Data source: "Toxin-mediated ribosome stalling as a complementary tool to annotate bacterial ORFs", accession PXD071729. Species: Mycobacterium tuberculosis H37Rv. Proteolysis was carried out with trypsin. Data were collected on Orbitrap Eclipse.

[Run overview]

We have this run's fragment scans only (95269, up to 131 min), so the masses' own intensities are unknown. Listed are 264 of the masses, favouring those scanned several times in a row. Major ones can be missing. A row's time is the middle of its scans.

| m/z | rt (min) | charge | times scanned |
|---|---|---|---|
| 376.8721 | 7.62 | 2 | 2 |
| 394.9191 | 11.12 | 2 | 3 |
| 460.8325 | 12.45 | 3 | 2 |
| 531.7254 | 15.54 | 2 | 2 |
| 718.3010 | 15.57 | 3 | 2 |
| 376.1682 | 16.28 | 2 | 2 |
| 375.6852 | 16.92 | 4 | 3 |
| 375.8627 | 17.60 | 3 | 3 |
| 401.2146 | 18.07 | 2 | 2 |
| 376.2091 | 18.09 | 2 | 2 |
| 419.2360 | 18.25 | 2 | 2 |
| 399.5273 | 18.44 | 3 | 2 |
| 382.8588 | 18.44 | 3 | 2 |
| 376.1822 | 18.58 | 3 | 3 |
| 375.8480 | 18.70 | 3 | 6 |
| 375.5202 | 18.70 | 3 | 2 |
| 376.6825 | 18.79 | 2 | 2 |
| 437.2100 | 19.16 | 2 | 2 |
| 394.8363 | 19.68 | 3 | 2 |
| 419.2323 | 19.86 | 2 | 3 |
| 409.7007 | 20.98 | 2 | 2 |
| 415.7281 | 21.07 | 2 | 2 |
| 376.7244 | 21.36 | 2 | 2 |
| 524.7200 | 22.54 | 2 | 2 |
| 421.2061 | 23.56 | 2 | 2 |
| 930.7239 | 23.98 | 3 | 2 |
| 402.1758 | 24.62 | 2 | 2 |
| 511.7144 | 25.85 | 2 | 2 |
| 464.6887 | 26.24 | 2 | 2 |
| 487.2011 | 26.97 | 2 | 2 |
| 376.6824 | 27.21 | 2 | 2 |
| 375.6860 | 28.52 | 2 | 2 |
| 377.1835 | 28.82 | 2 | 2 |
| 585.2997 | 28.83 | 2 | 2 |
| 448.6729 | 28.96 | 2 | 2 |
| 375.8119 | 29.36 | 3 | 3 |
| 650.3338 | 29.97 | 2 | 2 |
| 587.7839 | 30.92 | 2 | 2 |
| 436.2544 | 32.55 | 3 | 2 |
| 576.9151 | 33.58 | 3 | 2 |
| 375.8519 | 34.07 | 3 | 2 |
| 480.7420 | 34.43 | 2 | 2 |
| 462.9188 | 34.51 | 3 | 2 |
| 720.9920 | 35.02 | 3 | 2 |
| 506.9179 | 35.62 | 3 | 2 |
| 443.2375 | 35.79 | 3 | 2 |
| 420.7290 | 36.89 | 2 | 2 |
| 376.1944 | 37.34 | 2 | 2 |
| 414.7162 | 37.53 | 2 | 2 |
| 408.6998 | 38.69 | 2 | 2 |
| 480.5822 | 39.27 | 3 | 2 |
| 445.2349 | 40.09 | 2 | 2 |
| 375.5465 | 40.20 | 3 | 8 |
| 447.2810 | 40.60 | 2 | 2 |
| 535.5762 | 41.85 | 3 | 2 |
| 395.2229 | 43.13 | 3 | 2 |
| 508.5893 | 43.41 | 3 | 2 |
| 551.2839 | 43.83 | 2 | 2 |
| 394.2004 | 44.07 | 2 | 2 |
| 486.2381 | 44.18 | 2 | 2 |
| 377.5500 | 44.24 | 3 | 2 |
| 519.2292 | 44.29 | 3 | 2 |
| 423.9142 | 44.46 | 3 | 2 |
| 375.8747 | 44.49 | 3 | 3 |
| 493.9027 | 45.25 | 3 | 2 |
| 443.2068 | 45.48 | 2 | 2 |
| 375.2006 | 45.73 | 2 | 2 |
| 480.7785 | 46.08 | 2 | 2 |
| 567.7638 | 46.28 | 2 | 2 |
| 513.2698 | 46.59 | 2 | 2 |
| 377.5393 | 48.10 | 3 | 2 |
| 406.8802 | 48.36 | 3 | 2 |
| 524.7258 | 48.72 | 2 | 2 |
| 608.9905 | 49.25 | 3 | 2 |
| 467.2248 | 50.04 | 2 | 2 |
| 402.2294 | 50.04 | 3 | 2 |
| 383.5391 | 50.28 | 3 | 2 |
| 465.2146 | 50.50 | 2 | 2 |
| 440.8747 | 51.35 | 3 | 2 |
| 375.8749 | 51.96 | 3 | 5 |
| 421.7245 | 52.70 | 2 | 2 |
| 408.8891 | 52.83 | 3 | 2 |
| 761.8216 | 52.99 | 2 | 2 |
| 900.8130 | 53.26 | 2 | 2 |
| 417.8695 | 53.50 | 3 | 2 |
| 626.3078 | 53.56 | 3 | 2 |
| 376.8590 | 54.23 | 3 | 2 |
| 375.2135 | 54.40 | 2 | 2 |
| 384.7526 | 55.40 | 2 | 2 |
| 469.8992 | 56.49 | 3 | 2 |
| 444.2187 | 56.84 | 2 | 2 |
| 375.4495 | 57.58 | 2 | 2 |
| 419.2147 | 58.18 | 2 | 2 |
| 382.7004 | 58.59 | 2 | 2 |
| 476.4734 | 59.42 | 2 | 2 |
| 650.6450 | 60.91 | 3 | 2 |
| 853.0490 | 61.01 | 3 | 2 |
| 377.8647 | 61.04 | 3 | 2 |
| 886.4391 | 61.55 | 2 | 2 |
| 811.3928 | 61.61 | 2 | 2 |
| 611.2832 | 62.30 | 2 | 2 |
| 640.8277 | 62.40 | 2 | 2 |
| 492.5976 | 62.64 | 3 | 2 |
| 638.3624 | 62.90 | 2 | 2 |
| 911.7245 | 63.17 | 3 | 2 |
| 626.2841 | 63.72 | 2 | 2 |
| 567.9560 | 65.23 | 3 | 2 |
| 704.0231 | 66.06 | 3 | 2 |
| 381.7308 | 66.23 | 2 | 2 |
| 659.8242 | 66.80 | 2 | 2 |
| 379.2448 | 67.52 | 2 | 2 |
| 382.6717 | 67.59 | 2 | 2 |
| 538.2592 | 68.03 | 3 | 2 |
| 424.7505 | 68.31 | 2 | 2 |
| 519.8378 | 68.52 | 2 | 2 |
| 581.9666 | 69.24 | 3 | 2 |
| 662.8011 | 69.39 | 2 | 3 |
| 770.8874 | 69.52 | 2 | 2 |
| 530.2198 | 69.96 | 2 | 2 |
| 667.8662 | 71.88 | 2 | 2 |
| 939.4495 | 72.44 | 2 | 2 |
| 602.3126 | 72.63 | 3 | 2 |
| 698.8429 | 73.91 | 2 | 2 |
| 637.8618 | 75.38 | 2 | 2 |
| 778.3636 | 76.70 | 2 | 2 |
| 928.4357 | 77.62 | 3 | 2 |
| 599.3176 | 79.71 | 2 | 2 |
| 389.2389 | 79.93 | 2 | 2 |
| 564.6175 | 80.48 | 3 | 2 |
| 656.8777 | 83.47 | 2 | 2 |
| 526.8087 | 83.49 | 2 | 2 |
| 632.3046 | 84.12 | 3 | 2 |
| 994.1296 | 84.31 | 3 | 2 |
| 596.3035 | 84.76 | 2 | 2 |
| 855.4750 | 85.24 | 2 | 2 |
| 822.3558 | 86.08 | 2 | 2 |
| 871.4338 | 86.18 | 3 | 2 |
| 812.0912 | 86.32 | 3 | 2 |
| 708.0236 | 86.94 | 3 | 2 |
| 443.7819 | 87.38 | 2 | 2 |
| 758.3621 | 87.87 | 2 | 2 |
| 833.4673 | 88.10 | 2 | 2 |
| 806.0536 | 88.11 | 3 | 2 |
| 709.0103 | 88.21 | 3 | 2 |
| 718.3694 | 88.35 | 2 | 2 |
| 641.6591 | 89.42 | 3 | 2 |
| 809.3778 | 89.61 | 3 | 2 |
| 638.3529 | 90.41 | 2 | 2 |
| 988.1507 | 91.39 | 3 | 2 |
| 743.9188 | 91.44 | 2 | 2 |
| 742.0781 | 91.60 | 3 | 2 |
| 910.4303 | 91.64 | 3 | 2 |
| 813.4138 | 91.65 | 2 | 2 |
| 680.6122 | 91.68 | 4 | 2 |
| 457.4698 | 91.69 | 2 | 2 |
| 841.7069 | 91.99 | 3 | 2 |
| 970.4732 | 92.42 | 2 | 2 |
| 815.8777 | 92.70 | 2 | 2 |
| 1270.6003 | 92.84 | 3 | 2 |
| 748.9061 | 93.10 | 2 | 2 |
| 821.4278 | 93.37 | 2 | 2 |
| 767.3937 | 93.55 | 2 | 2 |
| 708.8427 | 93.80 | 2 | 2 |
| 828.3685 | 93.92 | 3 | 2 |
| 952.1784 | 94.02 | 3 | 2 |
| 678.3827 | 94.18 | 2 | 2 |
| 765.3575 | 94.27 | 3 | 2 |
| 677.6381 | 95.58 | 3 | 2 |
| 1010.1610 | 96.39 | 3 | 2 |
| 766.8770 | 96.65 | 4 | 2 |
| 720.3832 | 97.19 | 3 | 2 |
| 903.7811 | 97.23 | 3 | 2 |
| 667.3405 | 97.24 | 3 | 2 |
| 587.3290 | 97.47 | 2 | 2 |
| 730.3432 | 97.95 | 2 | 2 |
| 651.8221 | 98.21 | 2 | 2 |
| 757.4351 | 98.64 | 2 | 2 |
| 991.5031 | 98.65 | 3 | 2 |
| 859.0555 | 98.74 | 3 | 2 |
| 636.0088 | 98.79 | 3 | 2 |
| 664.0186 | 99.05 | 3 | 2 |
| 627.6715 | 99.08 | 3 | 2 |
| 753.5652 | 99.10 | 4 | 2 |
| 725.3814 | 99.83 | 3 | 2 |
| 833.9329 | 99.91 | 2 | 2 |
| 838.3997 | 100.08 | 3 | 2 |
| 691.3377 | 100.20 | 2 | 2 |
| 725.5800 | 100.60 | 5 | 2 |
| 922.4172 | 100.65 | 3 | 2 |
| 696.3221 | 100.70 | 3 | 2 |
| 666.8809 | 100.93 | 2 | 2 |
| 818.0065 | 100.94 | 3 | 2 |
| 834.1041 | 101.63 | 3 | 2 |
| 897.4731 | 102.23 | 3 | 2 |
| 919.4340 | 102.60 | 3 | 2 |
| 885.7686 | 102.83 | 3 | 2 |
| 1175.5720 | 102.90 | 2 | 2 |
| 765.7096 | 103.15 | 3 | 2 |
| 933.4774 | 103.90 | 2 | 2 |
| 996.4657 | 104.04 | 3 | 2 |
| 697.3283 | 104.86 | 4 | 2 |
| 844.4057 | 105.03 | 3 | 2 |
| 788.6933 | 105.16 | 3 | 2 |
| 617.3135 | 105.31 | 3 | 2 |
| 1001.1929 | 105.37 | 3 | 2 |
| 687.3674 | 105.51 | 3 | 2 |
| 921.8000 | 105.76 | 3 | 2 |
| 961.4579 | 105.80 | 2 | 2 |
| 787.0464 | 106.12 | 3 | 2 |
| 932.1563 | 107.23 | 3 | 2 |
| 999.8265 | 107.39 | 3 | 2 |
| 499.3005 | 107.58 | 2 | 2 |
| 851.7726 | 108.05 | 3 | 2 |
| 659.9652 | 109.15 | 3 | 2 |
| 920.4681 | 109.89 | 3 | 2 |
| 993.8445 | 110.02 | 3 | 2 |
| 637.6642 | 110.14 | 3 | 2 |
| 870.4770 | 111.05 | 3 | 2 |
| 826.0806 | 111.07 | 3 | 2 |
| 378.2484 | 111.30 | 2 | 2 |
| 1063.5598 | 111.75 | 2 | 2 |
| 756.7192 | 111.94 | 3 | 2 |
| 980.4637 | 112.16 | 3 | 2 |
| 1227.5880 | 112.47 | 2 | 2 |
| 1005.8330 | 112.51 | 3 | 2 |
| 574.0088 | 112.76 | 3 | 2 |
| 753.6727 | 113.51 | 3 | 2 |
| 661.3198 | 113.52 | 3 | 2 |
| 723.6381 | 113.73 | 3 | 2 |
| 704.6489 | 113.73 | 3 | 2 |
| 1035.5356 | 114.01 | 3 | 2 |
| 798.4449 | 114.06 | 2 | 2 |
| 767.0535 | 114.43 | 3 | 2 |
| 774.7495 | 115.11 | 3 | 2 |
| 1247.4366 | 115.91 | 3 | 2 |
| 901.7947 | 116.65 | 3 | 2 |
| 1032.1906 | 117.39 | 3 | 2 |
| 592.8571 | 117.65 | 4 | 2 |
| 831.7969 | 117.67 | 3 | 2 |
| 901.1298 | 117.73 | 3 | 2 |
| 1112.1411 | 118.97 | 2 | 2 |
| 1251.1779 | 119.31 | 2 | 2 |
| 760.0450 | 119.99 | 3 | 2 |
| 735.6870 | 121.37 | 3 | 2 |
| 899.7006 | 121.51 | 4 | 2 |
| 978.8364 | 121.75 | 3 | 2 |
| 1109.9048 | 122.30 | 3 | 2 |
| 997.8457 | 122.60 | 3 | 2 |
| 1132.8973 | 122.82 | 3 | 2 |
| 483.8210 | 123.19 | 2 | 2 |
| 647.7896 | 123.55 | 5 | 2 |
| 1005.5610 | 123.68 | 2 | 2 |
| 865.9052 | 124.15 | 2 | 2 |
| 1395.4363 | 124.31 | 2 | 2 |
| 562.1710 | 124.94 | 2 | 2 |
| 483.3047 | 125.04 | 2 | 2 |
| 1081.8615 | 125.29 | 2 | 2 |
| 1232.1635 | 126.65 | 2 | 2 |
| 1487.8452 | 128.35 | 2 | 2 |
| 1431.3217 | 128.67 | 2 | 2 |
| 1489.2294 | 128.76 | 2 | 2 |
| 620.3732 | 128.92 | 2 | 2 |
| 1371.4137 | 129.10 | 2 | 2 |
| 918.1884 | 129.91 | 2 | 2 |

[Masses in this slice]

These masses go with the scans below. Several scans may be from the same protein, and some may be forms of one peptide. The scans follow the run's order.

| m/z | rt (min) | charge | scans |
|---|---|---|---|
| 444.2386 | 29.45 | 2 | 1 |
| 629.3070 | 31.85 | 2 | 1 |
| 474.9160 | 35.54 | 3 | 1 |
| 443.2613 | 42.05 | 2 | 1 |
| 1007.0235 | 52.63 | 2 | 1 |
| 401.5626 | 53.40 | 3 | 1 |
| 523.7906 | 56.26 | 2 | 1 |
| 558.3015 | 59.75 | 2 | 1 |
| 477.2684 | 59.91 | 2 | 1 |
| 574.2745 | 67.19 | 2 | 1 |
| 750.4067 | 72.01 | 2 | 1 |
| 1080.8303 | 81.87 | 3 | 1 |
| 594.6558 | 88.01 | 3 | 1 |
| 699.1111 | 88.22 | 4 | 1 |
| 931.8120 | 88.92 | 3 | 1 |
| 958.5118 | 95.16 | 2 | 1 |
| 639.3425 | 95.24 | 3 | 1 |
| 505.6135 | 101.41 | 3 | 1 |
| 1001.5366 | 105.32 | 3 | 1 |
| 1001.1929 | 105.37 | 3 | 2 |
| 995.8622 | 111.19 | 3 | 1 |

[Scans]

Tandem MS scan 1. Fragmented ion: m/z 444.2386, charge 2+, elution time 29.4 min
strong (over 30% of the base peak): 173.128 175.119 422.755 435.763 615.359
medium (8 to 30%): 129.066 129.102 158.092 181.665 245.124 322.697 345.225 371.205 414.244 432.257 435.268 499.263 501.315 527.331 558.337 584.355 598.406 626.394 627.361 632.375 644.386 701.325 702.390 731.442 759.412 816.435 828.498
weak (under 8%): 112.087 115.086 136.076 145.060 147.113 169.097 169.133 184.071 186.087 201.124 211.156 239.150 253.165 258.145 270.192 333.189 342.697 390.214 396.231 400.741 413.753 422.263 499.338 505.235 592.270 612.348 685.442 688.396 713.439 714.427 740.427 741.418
Peak assignments: 175.119 = y1, 345.225 = y3, 501.315 = y5, 558.337 = y6, 615.359 = y7, 702.390 = y8, 759.412 = y9, 816.435 = y10, 129.066 = b2, 186.087 = b3, 270.192 = y2-H2O, 342.697 = y8-H2O++, 371.205 = y9-H2O++, 158.092 = a3, 112.087 = immonium R-NH3
Top candidate: AGGSGGGVGLR - near certain
Another precursor seems to contribute: RVTGIVSR (2+, m/z 444.27): 414.244 = b4, 527.331 = b5, 626.394 = b6, 632.375 = y6, 731.442 = y7

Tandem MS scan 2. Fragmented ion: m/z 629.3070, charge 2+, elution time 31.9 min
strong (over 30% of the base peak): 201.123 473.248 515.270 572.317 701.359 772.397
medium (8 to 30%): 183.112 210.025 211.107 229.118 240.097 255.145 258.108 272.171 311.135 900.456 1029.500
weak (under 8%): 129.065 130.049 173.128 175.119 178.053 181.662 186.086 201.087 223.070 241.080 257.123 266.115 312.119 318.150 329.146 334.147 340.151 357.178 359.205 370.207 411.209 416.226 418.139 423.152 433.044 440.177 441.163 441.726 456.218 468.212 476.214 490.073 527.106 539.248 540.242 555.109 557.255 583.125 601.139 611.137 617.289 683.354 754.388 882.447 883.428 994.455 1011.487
Peak assignments: 175.119 = y1, 272.171 = y2, 359.205 = y3, 416.226 = y4, 473.248 = y5, 572.317 = y6, 701.359 = y7, 772.397 = y8, 900.456 = y9, 1029.500 = y10, 229.118 = b2, 557.255 = b5, 255.145 = y2-NH3, 456.218 = y5-NH3, 683.354 = y7-H2O, 754.388 = y8-H2O, 882.447 = y9-H2O, 883.428 = y9-NH3, 441.726 = y9-H2O++, 1011.487 = y10-H2O, 211.107 = b2-H2O, 340.151 = b3-H2O, 468.212 = b4-H2O, 539.248 = b5-H2O, 201.123 = a2, 201.087 = int. AE, 240.097 = int. EQ-H2O, 258.108 = int. EQ, 311.135 = int. EQA-H2O, 329.146 = int. EQA, 357.178 = int. VEQ
Top candidate: EVEQAEVGGSPR - near certain

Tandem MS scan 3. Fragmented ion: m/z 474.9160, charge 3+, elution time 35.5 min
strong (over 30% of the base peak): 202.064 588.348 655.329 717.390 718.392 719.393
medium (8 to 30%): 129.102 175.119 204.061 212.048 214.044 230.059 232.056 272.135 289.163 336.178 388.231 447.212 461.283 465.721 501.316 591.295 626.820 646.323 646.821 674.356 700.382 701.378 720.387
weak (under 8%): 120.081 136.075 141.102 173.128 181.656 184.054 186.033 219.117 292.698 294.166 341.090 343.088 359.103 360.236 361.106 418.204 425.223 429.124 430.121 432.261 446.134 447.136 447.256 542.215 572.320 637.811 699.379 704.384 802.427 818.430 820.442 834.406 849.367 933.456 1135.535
Peak assignments: 175.119 = y1, 360.236 = y3, 461.283 = y4, 834.406 = y7, 933.456 = y8, 626.820 = y10++, 655.329 = y11++, 704.384 = b6, 646.323 = y11-H2O++, 646.821 = y11-NH3++, 572.320 = b5-NH3, 136.075 = immonium Y
Top candidate: IGYRVDEETGKR - near certain

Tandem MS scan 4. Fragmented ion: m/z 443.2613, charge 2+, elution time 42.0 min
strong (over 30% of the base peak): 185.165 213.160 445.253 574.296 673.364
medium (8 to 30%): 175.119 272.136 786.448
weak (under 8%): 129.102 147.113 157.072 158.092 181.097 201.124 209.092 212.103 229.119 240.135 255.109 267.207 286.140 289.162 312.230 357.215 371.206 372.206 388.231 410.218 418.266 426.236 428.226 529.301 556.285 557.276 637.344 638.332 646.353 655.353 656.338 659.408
Peak assignments: 175.119 = y1, 289.162 = y2, 388.231 = y3, 445.253 = y4, 574.296 = y5, 673.364 = y6, 786.448 = y7, 213.160 = b2, 312.230 = b3, 158.092 = y1-NH3, 272.136 = y2-NH3, 371.206 = y3-NH3, 428.226 = y4-NH3, 556.285 = y5-H2O, 655.353 = y6-H2O, 656.338 = y6-NH3, 185.165 = a2, 201.124 = int. VE-CO, 229.119 = int. VE, 286.140 = int. VEG
Top candidate: VLVEGVNR - near certain

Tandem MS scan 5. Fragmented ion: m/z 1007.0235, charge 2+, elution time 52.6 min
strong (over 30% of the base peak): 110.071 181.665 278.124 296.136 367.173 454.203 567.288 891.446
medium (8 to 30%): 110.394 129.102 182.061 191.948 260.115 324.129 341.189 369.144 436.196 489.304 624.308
Peak assignments: 489.304 = y5, 296.136 = b3, 367.173 = b4, 454.203 = b5, 567.288 = b6, 624.308 = b7, 129.102 = y1-H2O, 278.124 = b3-H2O, 436.196 = b5-H2O, 110.071 = immonium H
Top candidate: ASHASLGVQVTNDKDTLGAK at M+1 - very likely

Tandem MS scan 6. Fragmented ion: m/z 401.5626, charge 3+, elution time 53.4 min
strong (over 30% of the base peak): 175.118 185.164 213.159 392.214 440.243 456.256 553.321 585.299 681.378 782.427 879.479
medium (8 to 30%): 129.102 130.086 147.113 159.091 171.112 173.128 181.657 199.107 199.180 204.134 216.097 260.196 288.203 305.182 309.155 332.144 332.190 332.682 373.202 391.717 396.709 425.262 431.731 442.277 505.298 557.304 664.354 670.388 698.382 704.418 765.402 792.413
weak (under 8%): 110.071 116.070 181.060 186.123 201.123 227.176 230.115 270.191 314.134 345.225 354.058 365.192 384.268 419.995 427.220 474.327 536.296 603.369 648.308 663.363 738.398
Peak assignments: 147.113 = y1, 204.134 = y2, 305.182 = y3, 392.214 = y4, 505.298 = y5, 431.731 = y8++, 270.191 = b2, 456.256 = b4, 585.299 = b5, 698.382 = b6, 129.102 = y1-H2O, 130.086 = y1-NH3, 186.123 = y2-H2O, 557.304 = a5, 670.388 = a6
Top candidate: RIADELISTGK - near certain
Another precursor seems to contribute: VLIPTQQHIR (3+, m/z 402.24): 175.118 = y1, 213.159 = b2, 288.203 = y2, 425.262 = y3, 553.321 = y4, 681.378 = y5, 782.427 = y6, 879.479 = y7

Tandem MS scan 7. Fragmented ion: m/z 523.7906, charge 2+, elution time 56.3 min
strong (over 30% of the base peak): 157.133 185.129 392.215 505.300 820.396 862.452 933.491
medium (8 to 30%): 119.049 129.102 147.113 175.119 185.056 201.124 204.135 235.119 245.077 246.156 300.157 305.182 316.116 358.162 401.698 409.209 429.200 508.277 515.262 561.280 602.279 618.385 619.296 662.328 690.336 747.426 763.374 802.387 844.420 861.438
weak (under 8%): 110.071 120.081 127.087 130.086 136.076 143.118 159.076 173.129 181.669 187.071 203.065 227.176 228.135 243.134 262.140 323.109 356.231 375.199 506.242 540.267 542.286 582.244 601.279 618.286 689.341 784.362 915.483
Compared with scan 6, this peptide measures about 156.10 Da lighter. Shared peaks include scan 6's y1, y2, y3, y4 and y5. Shifted by that mass: scan 6's b4 to 300.157 (b3 here), b5 to 429.200 (b4 here), b6 to 542.286 (b5 here).
Peak assignments: 147.113 = y1, 204.135 = y2, 305.182 = y3, 392.215 = y4, 505.300 = y5, 618.385 = y6, 747.426 = y7, 862.452 = y8, 933.491 = y9, 185.129 = b2, 300.157 = b3, 429.200 = b4, 542.286 = b5, 129.102 = y1-H2O, 130.086 = y1-NH3, 915.483 = y9-H2O, 157.133 = a2, 159.076 = int. TG, 173.129 = int. IS-CO, 187.071 = int. AD, 201.124 = int. IS, 227.176 = int. LI, 243.134 = int. EL, 245.077 = int. DE, 316.116 = int. ADE, 358.162 = int. DEL
Top candidate: IADELISTGK - near certain
Another precursor seems to contribute: GGIGTTWEAR (2+, m/z 524.26): 175.119 = y1, 228.135 = b3, 246.156 = y2, 375.199 = y3, 561.280 = y4, 662.328 = y5, 763.374 = y6, 820.396 = y7

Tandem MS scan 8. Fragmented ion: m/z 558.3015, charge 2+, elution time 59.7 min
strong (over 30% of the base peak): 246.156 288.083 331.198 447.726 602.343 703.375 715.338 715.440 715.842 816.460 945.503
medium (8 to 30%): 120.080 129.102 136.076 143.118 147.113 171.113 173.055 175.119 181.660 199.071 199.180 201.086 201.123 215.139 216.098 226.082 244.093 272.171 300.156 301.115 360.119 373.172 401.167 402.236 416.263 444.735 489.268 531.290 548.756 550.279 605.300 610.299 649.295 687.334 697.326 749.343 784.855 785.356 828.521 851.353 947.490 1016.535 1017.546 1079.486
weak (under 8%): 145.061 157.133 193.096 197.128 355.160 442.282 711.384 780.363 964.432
Peak assignments: 147.113 = y1, 331.198 = y3, 402.236 = y4, 489.268 = y5, 602.343 = y6, 715.440 = y7, 828.521 = y8, 173.055 = b2, 288.083 = b3, 401.167 = b4, 129.102 = y1-H2O, 145.061 = a2, 373.172 = a4
Top candidate: DGDIIISAPSK - near certain

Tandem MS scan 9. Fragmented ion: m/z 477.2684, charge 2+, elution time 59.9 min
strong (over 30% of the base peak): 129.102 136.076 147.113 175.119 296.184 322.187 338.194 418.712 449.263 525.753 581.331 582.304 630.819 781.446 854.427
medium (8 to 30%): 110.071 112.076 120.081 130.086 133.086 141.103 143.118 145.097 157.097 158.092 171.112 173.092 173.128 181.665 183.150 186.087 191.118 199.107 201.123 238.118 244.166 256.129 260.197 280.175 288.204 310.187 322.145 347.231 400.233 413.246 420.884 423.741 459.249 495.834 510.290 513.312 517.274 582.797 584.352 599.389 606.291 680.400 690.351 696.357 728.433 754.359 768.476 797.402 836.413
Peak assignments: 147.113 = y1, 260.197 = y2, 510.290 = y4, 581.331 = y5, 680.400 = y6, 781.446 = y7, 173.092 = b2, 129.102 = y1-H2O, 130.086 = y1-NH3, 256.129 = b3-H2O, 145.097 = a2, 136.076 = immonium Y
Top candidate: ATTVASYLK - near certain
Another precursor seems to contribute: VGTDSFSLK (2+, m/z 477.25): 157.097 = b2, 347.231 = y3, 696.357 = y6, 797.402 = y7, 854.427 = y8

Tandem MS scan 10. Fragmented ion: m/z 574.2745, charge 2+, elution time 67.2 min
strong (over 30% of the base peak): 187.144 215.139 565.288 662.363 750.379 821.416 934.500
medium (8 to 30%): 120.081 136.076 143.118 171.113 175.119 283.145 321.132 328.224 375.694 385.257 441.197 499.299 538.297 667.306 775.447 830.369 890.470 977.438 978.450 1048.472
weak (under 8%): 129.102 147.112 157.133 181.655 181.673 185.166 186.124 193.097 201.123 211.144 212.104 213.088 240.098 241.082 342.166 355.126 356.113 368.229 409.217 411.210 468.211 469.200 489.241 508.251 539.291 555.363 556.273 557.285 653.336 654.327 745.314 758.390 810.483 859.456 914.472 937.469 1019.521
Peak assignments: 175.119 = y1, 409.217 = y3, 667.306 = y5, 830.369 = y6, 977.438 = y7, 1048.472 = y8, 171.113 = b2, 143.118 = a2, 120.081 = immonium F, 136.076 = immonium Y, 978.450 = y7 iso1
Top candidate: VAFYEEYAR - near certain
Another precursor seems to contribute: QEDIYNPLR (2+, m/z 574.29): 385.257 = y3, 499.299 = y4, 662.363 = y5, 775.447 = y6, 890.470 = y7, 1019.521 = y8

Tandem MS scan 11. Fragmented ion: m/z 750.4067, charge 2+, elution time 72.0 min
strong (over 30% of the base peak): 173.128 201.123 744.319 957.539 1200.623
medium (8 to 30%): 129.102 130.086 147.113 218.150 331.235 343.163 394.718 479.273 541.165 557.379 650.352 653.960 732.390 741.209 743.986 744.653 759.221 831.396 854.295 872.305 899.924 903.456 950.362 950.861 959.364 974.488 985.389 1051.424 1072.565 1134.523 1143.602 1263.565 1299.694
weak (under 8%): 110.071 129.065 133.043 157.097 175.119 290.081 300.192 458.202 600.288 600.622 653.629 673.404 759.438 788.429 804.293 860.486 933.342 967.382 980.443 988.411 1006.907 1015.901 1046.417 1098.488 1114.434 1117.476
Peak assignments: 175.119 = y1, 557.379 = y5, 759.438 = y7, 860.486 = y8, 957.539 = y9, 479.273 = y9++, 1072.565 = y10, 1143.602 = y11, 1200.623 = y12, 1299.694 = y13, 650.352 = y13++, 201.123 = b2, 300.192 = b3, 173.128 = a2, 343.163 = int. VGAD
Top candidate: TVVGADPTSDIAVVR - near certain

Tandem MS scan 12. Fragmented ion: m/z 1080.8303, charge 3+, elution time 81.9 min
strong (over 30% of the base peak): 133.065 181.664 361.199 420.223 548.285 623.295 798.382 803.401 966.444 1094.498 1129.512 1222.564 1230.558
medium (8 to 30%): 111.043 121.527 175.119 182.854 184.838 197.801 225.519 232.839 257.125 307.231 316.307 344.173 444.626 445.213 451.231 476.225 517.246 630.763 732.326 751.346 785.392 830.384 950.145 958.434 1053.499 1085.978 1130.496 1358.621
Peak assignments: 175.119 = y1, 361.199 = y2, 476.225 = y3, 623.295 = y4, 751.346 = y5, 966.444 = y7, 1129.512 = y8, 1230.558 = y9, 1358.621 = y10, 1094.498 = y18++, 445.213 = b4, 798.382 = b7, 1053.499 = b10, 344.173 = y2-NH3, 1085.978 = y18-NH3++, 257.125 = int. QQ, 420.223 = int. PPPQ, 451.231 = int. PPQQ, 548.285 = int. PPPQQ
Top candidate: YSPPPQQPGTPGYAQGQQQTYSQQFDWR - very likely

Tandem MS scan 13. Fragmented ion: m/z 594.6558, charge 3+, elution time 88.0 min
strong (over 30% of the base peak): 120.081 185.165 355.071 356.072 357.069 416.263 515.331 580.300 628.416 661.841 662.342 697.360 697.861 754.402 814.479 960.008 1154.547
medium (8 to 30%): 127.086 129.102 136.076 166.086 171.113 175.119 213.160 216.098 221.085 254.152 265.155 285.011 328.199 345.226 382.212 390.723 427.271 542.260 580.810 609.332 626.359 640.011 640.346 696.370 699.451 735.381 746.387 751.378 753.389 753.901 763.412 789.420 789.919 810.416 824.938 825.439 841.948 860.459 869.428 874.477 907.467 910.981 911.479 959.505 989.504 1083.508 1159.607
Peak assignments: 175.119 = y1, 345.226 = y3, 416.263 = y4, 515.331 = y5, 628.416 = y6, 699.451 = y7, 814.479 = y8, 841.948 = y16++, 696.370 = b6, 810.416 = b7, 1083.508 = b10, 542.260 = b10++, 1154.547 = b11, 328.199 = y3-NH3
Top candidate: VDDRPINSADALVAAVR - near certain
Another precursor seems to contribute: IVNEPTAAALAYGLDKGEKEQR (4+, m/z 594.07): 213.160 = b2, 746.387 = y6, 874.477 = y7, 989.504 = y8, 1159.607 = y10

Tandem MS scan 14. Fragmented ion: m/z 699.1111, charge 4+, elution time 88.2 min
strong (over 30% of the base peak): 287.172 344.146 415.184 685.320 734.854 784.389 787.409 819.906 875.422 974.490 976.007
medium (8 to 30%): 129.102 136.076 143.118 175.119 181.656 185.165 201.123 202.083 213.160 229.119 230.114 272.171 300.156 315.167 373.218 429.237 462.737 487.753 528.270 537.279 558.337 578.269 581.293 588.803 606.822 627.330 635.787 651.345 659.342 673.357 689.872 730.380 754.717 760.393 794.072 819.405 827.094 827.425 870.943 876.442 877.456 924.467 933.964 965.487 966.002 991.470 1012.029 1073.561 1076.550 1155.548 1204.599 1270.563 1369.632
Peak assignments: 175.119 = y1, 373.218 = y3, 558.337 = y5, 673.357 = y6, 760.393 = y7, 875.422 = y8, 974.490 = y9, 487.753 = y9++, 1073.561 = y10, 537.279 = y10++, 1204.599 = y11, 870.943 = y16++, 976.007 = y18++, 794.072 = y22+++, 827.094 = y23+++, 202.083 = b3, 315.167 = b4, 287.172 = a4, 827.425 = y23+++ iso1
Top candidate: SGGIVTQEAPIHVSNVMVVDSDGKPTR - near certain
Another precursor seems to contribute: LDDLAVVVDC(cam)AHGAASSAAPR (3+, m/z 699.01): 229.119 = b2, 272.171 = y2, 344.146 = b3, 528.270 = b5, 730.380 = y8, 787.409 = y9, 924.467 = y10, 1270.563 = y13, 1369.632 = y14

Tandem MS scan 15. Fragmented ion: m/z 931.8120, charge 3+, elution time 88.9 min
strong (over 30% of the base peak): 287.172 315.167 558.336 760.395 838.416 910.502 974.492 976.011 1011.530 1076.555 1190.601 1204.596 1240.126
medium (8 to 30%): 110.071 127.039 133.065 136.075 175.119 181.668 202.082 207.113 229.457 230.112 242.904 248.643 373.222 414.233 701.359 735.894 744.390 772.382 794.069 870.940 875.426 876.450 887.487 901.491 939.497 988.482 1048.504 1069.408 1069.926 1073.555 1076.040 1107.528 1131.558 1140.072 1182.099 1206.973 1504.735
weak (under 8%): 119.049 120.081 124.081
Same neutral mass as scan 14, in a different charge state. The peaks in common include that scan's y5, y7, y8, y9, y10, y11, y16++ and y18++.
Peak assignments: 175.119 = y1, 373.222 = y3, 558.336 = y5, 760.395 = y7, 875.426 = y8, 974.492 = y9, 1073.555 = y10, 1204.596 = y11, 1504.735 = y14, 870.940 = y16++, 976.011 = y18++, 1011.530 = y19++, 1076.040 = y20++, 1140.072 = y21++, 1240.126 = y23++, 202.082 = b3, 315.167 = b4, 414.233 = b5, 772.382 = b8, 1190.601 = b12, 1131.558 = y21-NH3++, 1182.099 = y22-NH3++, 287.172 = a4, 744.390 = a8, 230.112 = int. TQ, 110.071 = immonium H
Top candidate: SGGIVTQEAPIHVSNVMVVDSDGKPTR - near certain

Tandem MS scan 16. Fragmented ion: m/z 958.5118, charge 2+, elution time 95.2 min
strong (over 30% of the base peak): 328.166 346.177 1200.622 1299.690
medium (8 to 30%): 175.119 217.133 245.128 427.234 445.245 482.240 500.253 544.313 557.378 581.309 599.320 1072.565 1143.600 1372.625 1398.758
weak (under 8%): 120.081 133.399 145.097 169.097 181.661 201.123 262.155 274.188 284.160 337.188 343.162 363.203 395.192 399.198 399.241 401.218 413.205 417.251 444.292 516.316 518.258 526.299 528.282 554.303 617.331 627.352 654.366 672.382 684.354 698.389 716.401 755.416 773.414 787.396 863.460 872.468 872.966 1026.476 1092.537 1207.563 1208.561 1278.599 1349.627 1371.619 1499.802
Relative to scan 11, the neutral mass is about 416.21 Da heavier. The peaks in common include scan 11's y1, y5, y10, y11, y12 and y13. Moved by the same mass: scan 11's b2 to 617.331 (b6 here), b3 to 716.401 (b7 here).
Peak assignments: 175.119 = y1, 274.188 = y2, 444.292 = y4, 557.378 = y5, 1072.565 = y10, 1143.600 = y11, 1200.622 = y12, 1299.690 = y13, 1398.758 = y14, 1499.802 = y15, 872.468 = y17++, 518.258 = b5, 617.331 = b6, 716.401 = b7, 773.414 = b8, 863.460 = y17-H2O++, 399.198 = b4-H2O, 500.253 = b5-H2O, 599.320 = b6-H2O, 698.389 = b7-H2O, 755.416 = b8-H2O, 145.097 = a2, 169.097 = int. AP, 201.123 = int. TV, 217.133 = int. PF-CO, 245.128 = int. PF, 328.166 = int. PFT-H2O, 343.162 = int. VGAD, 346.177 = int. PFT, 445.245 = int. PFTV, 544.313 = int. PFTVV, 120.081 = immonium F, 872.966 = y17++ iso1
Top candidate: TAPFTVVGADPTSDIAVVR - near certain

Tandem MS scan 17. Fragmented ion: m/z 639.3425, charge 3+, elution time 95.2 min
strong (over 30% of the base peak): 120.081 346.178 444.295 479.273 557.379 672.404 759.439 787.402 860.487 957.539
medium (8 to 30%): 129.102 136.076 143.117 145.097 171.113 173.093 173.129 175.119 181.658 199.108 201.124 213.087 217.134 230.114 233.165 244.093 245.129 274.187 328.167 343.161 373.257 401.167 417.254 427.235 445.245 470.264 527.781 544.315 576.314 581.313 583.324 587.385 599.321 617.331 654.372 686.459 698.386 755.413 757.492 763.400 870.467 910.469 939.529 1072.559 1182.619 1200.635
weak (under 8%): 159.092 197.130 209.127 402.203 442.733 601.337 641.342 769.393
Same neutral mass as scan 16, in a different charge state and at about the same time. The peaks in common include that scan's b6, y1, y2, y4, y5, y10 and y12.
Peak assignments: 175.119 = y1, 274.187 = y2, 373.257 = y3, 444.295 = y4, 557.379 = y5, 672.404 = y6, 759.439 = y7, 860.487 = y8, 957.539 = y9, 479.273 = y9++, 1072.559 = y10, 1200.635 = y12, 173.093 = b2, 617.331 = b6, 939.529 = y9-H2O, 470.264 = y9-H2O++, 527.781 = y10-H2O++, 1182.619 = y12-H2O, 641.342 = y13-H2O++, 599.321 = b6-H2O, 698.386 = b7-H2O, 755.413 = b8-H2O, 145.097 = a2, 143.117 = int. AV-CO, 171.113 = int. AV, 173.129 = int. TV-CO, 199.108 = int. PT, 201.124 = int. TV, 213.087 = int. DP, 217.134 = int. PF-CO, 244.093 = int. GAD, 245.129 = int. PF, 328.167 = int. PFT-H2O, 343.161 = int. VGAD, 346.178 = int. PFT, 401.167 = int. DPTS, 445.245 = int. PFTV, 544.315 = int. PFTVV, 601.337 = int. PFTVVG, 120.081 = immonium F
Top candidate: TAPFTVVGADPTSDIAVVR - near certain

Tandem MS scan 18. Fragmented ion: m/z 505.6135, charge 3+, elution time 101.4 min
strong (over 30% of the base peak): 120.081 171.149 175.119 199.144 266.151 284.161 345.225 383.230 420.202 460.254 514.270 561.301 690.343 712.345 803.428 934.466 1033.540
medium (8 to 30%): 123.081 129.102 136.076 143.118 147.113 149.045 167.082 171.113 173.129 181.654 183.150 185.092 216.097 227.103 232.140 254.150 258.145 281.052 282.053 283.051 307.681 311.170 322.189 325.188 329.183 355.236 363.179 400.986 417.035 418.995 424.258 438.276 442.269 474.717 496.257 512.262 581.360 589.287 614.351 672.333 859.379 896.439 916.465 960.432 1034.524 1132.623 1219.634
Peak assignments: 175.119 = y1, 232.140 = y2, 345.225 = y3, 460.254 = y4, 561.301 = y5, 690.343 = y6, 803.428 = y7, 934.466 = y8, 1033.540 = y9, 1132.623 = y10, 1219.634 = y11, 199.144 = b2, 383.230 = b4, 581.360 = b6, 672.333 = y6-H2O, 916.465 = y8-H2O, 171.149 = a2, 355.236 = a4, 143.118 = int. LG-CO, 167.082 = int. PS-H2O, 171.113 = int. LG, 185.092 = int. PS, 266.151 = int. VPS-H2O, 284.161 = int. VPS, 514.270 = int. PSVVM
Top candidate: VVPSVVMLETDLGR - near certain

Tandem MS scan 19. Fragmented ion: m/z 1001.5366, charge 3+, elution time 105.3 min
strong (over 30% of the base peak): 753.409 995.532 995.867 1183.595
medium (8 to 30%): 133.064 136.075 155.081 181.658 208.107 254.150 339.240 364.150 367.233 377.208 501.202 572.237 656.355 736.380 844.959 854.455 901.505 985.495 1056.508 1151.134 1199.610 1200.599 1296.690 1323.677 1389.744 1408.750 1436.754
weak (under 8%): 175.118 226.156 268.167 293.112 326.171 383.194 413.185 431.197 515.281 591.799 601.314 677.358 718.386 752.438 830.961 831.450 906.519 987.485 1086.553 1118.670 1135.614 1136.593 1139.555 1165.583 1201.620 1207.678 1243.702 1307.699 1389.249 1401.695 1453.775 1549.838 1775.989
Peak assignments: 175.118 = y1, 656.355 = y6, 753.409 = y7, 377.208 = y7++, 854.455 = y8, 985.495 = y9, 1086.553 = y10, 1183.595 = y11, 1296.690 = y12, 1549.838 = y15, 1775.989 = y17, 1151.134 = y23++, 1207.678 = y24++, 1307.699 = y26++, 1389.249 = y27++, 1453.775 = b14, 736.380 = y7-NH3, 1165.583 = y11-H2O, 208.107 = b2-H2O, 501.202 = b4-NH3, 572.237 = b5-NH3, 1056.508 = b10-NH3, 1323.677 = b13-NH3, 1436.754 = b14-NH3, 718.386 = b14-H2O++, 844.959 = b17-H2O++, 901.505 = b18-H2O++, 995.532 = precursor-H2O+++, 995.867 = precursor-NH3+++, 155.081 = int. PG, 254.150 = int. PGV, 268.167 = int. PGL, 293.112 = int. YE, 364.150 = int. YEA, 367.233 = int. IPGV, 431.197 = int. PTMT, 136.075 = immonium Y, 1389.744 = y27++ iso1
Top candidate: QPYEALGGTRPGLIPGVIPTMTPPPGMVR - near certain

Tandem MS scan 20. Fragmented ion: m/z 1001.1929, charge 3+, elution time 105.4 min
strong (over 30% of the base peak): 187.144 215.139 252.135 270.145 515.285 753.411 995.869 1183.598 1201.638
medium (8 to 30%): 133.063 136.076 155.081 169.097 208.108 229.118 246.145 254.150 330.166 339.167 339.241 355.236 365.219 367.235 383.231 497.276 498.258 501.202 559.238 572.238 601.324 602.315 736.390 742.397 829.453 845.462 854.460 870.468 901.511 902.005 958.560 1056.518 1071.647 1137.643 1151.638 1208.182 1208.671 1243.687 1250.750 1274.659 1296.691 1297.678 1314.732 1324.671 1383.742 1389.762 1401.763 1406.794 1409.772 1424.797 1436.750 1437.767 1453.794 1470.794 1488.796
Peak assignments: 753.411 = y7, 854.460 = y8, 501.202 = b4, 572.238 = b5, 1056.518 = b10, 1436.750 = b14, 845.462 = b17++, 902.005 = b18++, 736.390 = y7-NH3, 136.076 = immonium Y
Top candidate: (pyro)-QPYEALGGTRPGLIPGVIPTM(ox)TPPPGMVR - likely / (pyro)-QPYEALGGTRPGLIP(ox)GVIPTMTPPPGMVR - long shot
Localization is not certain.

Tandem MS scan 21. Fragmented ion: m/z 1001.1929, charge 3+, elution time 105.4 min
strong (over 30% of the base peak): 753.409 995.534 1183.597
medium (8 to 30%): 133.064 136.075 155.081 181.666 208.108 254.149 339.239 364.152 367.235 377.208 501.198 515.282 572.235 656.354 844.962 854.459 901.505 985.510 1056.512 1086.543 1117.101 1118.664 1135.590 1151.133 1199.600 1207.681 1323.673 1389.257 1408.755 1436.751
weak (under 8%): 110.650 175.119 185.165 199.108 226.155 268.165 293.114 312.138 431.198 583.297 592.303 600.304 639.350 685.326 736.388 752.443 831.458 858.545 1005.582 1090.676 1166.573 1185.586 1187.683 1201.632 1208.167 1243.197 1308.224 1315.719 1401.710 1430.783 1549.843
Against scan 19, this peptide measures about 1.03 Da lighter. Shared peaks include scan 19's y1, y6, y7, y7++, y8, y10 and y11.
Peak assignments: 175.119 = y1, 656.354 = y6, 753.409 = y7, 377.208 = y7++, 854.459 = y8, 1086.543 = y10, 1183.597 = y11, 592.303 = y11++, 1315.719 = y26++, 501.198 = b4, 572.235 = b5, 685.326 = b6, 1056.512 = b10, 1323.673 = b13, 1436.751 = b14, 736.388 = y7-NH3, 1166.573 = y11-NH3, 583.297 = y11-H2O++, 1408.755 = a14, 155.081 = int. PG, 199.108 = int. PT, 268.165 = int. PGL, 293.114 = int. YE, 364.152 = int. YEA, 367.235 = int. GVIP, 431.198 = int. PTMT, 136.075 = immonium Y
Top candidate: (pyro)-QPYEALGGTRPGLIP(ox)GVIPTMTPPPGMVR - very likely / (pyro)-QPYEALGGTRPGLIPGVIPTM(ox)TPPPGMVR - long shot
Localization is not certain.

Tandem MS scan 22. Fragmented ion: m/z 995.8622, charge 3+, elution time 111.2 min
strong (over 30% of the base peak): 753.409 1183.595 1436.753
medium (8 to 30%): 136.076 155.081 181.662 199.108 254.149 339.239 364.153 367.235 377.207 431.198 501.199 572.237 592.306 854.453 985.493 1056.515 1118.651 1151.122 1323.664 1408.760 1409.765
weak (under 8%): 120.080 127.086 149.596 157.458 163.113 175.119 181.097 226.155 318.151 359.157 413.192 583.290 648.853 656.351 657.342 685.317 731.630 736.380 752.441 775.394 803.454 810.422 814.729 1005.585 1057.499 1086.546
Against scan 21, this peptide measures about 15.99 Da lighter. Shared peaks include scan 21's y1, y6, y7, y7++, y8, y10, y11 and y11++.
Peak assignments: 175.119 = y1, 656.351 = y6, 753.409 = y7, 377.207 = y7++, 854.453 = y8, 985.493 = y9, 1086.546 = y10, 1183.595 = y11, 592.306 = y11++, 648.853 = y12++, 1151.122 = y23++, 501.199 = b4, 572.237 = b5, 685.317 = b6, 1056.515 = b10, 1323.664 = b13, 1436.753 = b14, 736.380 = y7-NH3, 583.290 = y11-H2O++, 181.097 = a2, 1408.760 = a14, 127.086 = int. PG-CO, 155.081 = int. PG, 199.108 = int. PT, 254.149 = int. PGV, 364.153 = int. YEA, 367.235 = int. IPGV, 431.198 = int. PTMT, 136.076 = immonium Y, 1409.765 = a14 iso1
Top candidate: (pyro)-QPYEALGGTRPGLIPGVIPTMTPPPGMVR - near certain

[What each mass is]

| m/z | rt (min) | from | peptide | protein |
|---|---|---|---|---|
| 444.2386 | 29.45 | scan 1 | AGGSGGGVGLR | hflX |
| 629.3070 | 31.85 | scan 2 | EVEQAEVGGSPR | Possible transmembrane cation transporter (O53346) |
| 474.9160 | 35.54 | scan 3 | IGYRVDEETGKR | rplX |
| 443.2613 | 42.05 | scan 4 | VLVEGVNR | rplX |
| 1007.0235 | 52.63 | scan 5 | ASHASLGVQVTNDKDTLGAK at M+1 | pepD |
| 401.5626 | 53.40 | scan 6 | RIADELISTGK | pepD |
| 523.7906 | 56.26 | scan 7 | IADELISTGK | pepD |
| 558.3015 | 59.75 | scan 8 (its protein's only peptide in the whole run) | DGDIIISAPSK | Rv1373 (or a close relative) (rests on one peptide) |
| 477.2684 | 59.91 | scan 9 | ATTVASYLK | embC |
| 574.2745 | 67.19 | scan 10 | VAFYEEYAR | ipdE1 |
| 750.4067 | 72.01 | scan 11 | TVVGADPTSDIAVVR | pepD |
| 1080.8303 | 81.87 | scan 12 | YSPPPQQPGTPGYAQGQQQTYSQQFDWR | pepD |
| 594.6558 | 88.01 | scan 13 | VDDRPINSADALVAAVR | pepD |
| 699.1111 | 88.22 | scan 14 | SGGIVTQEAPIHVSNVMVVDSDGKPTR | rplX |
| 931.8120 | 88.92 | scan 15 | SGGIVTQEAPIHVSNVMVVDSDGKPTR | rplX |
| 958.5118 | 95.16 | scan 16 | TAPFTVVGADPTSDIAVVR | pepD |
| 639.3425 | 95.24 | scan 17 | TAPFTVVGADPTSDIAVVR | pepD |
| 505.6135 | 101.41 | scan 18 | VVPSVVMLETDLGR | pepD |
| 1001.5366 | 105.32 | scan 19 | QPYEALGGTRPGLIPGVIPTMTPPPGMVR | pepD |
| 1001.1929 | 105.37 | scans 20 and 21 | (pyro)-QPYEALGGTRPGLIP(ox)GVIPTMTPPPGMVR (site uncertain) | pepD |
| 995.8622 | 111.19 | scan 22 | (pyro)-QPYEALGGTRPGLIPGVIPTMTPPPGMVR | pepD |

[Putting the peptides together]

- Scans 3, 4, 14 and 15: 3 peptides of Large ribosomal subunit protein uL24 (rplX, P9WHB7). These scans cover residues 33-40 and 56-94 of its 105 residues.
- Scans 5, 6, 7, 11, 12, 13, 16, 17, 18, 19, 20, 21 and 22: 9 peptides of Serine protease PepD (pepD, O53896). These scans cover residues 25-52, 66-94, 163-176, 223-241, 363-393 and 417-433 of its 464 residues.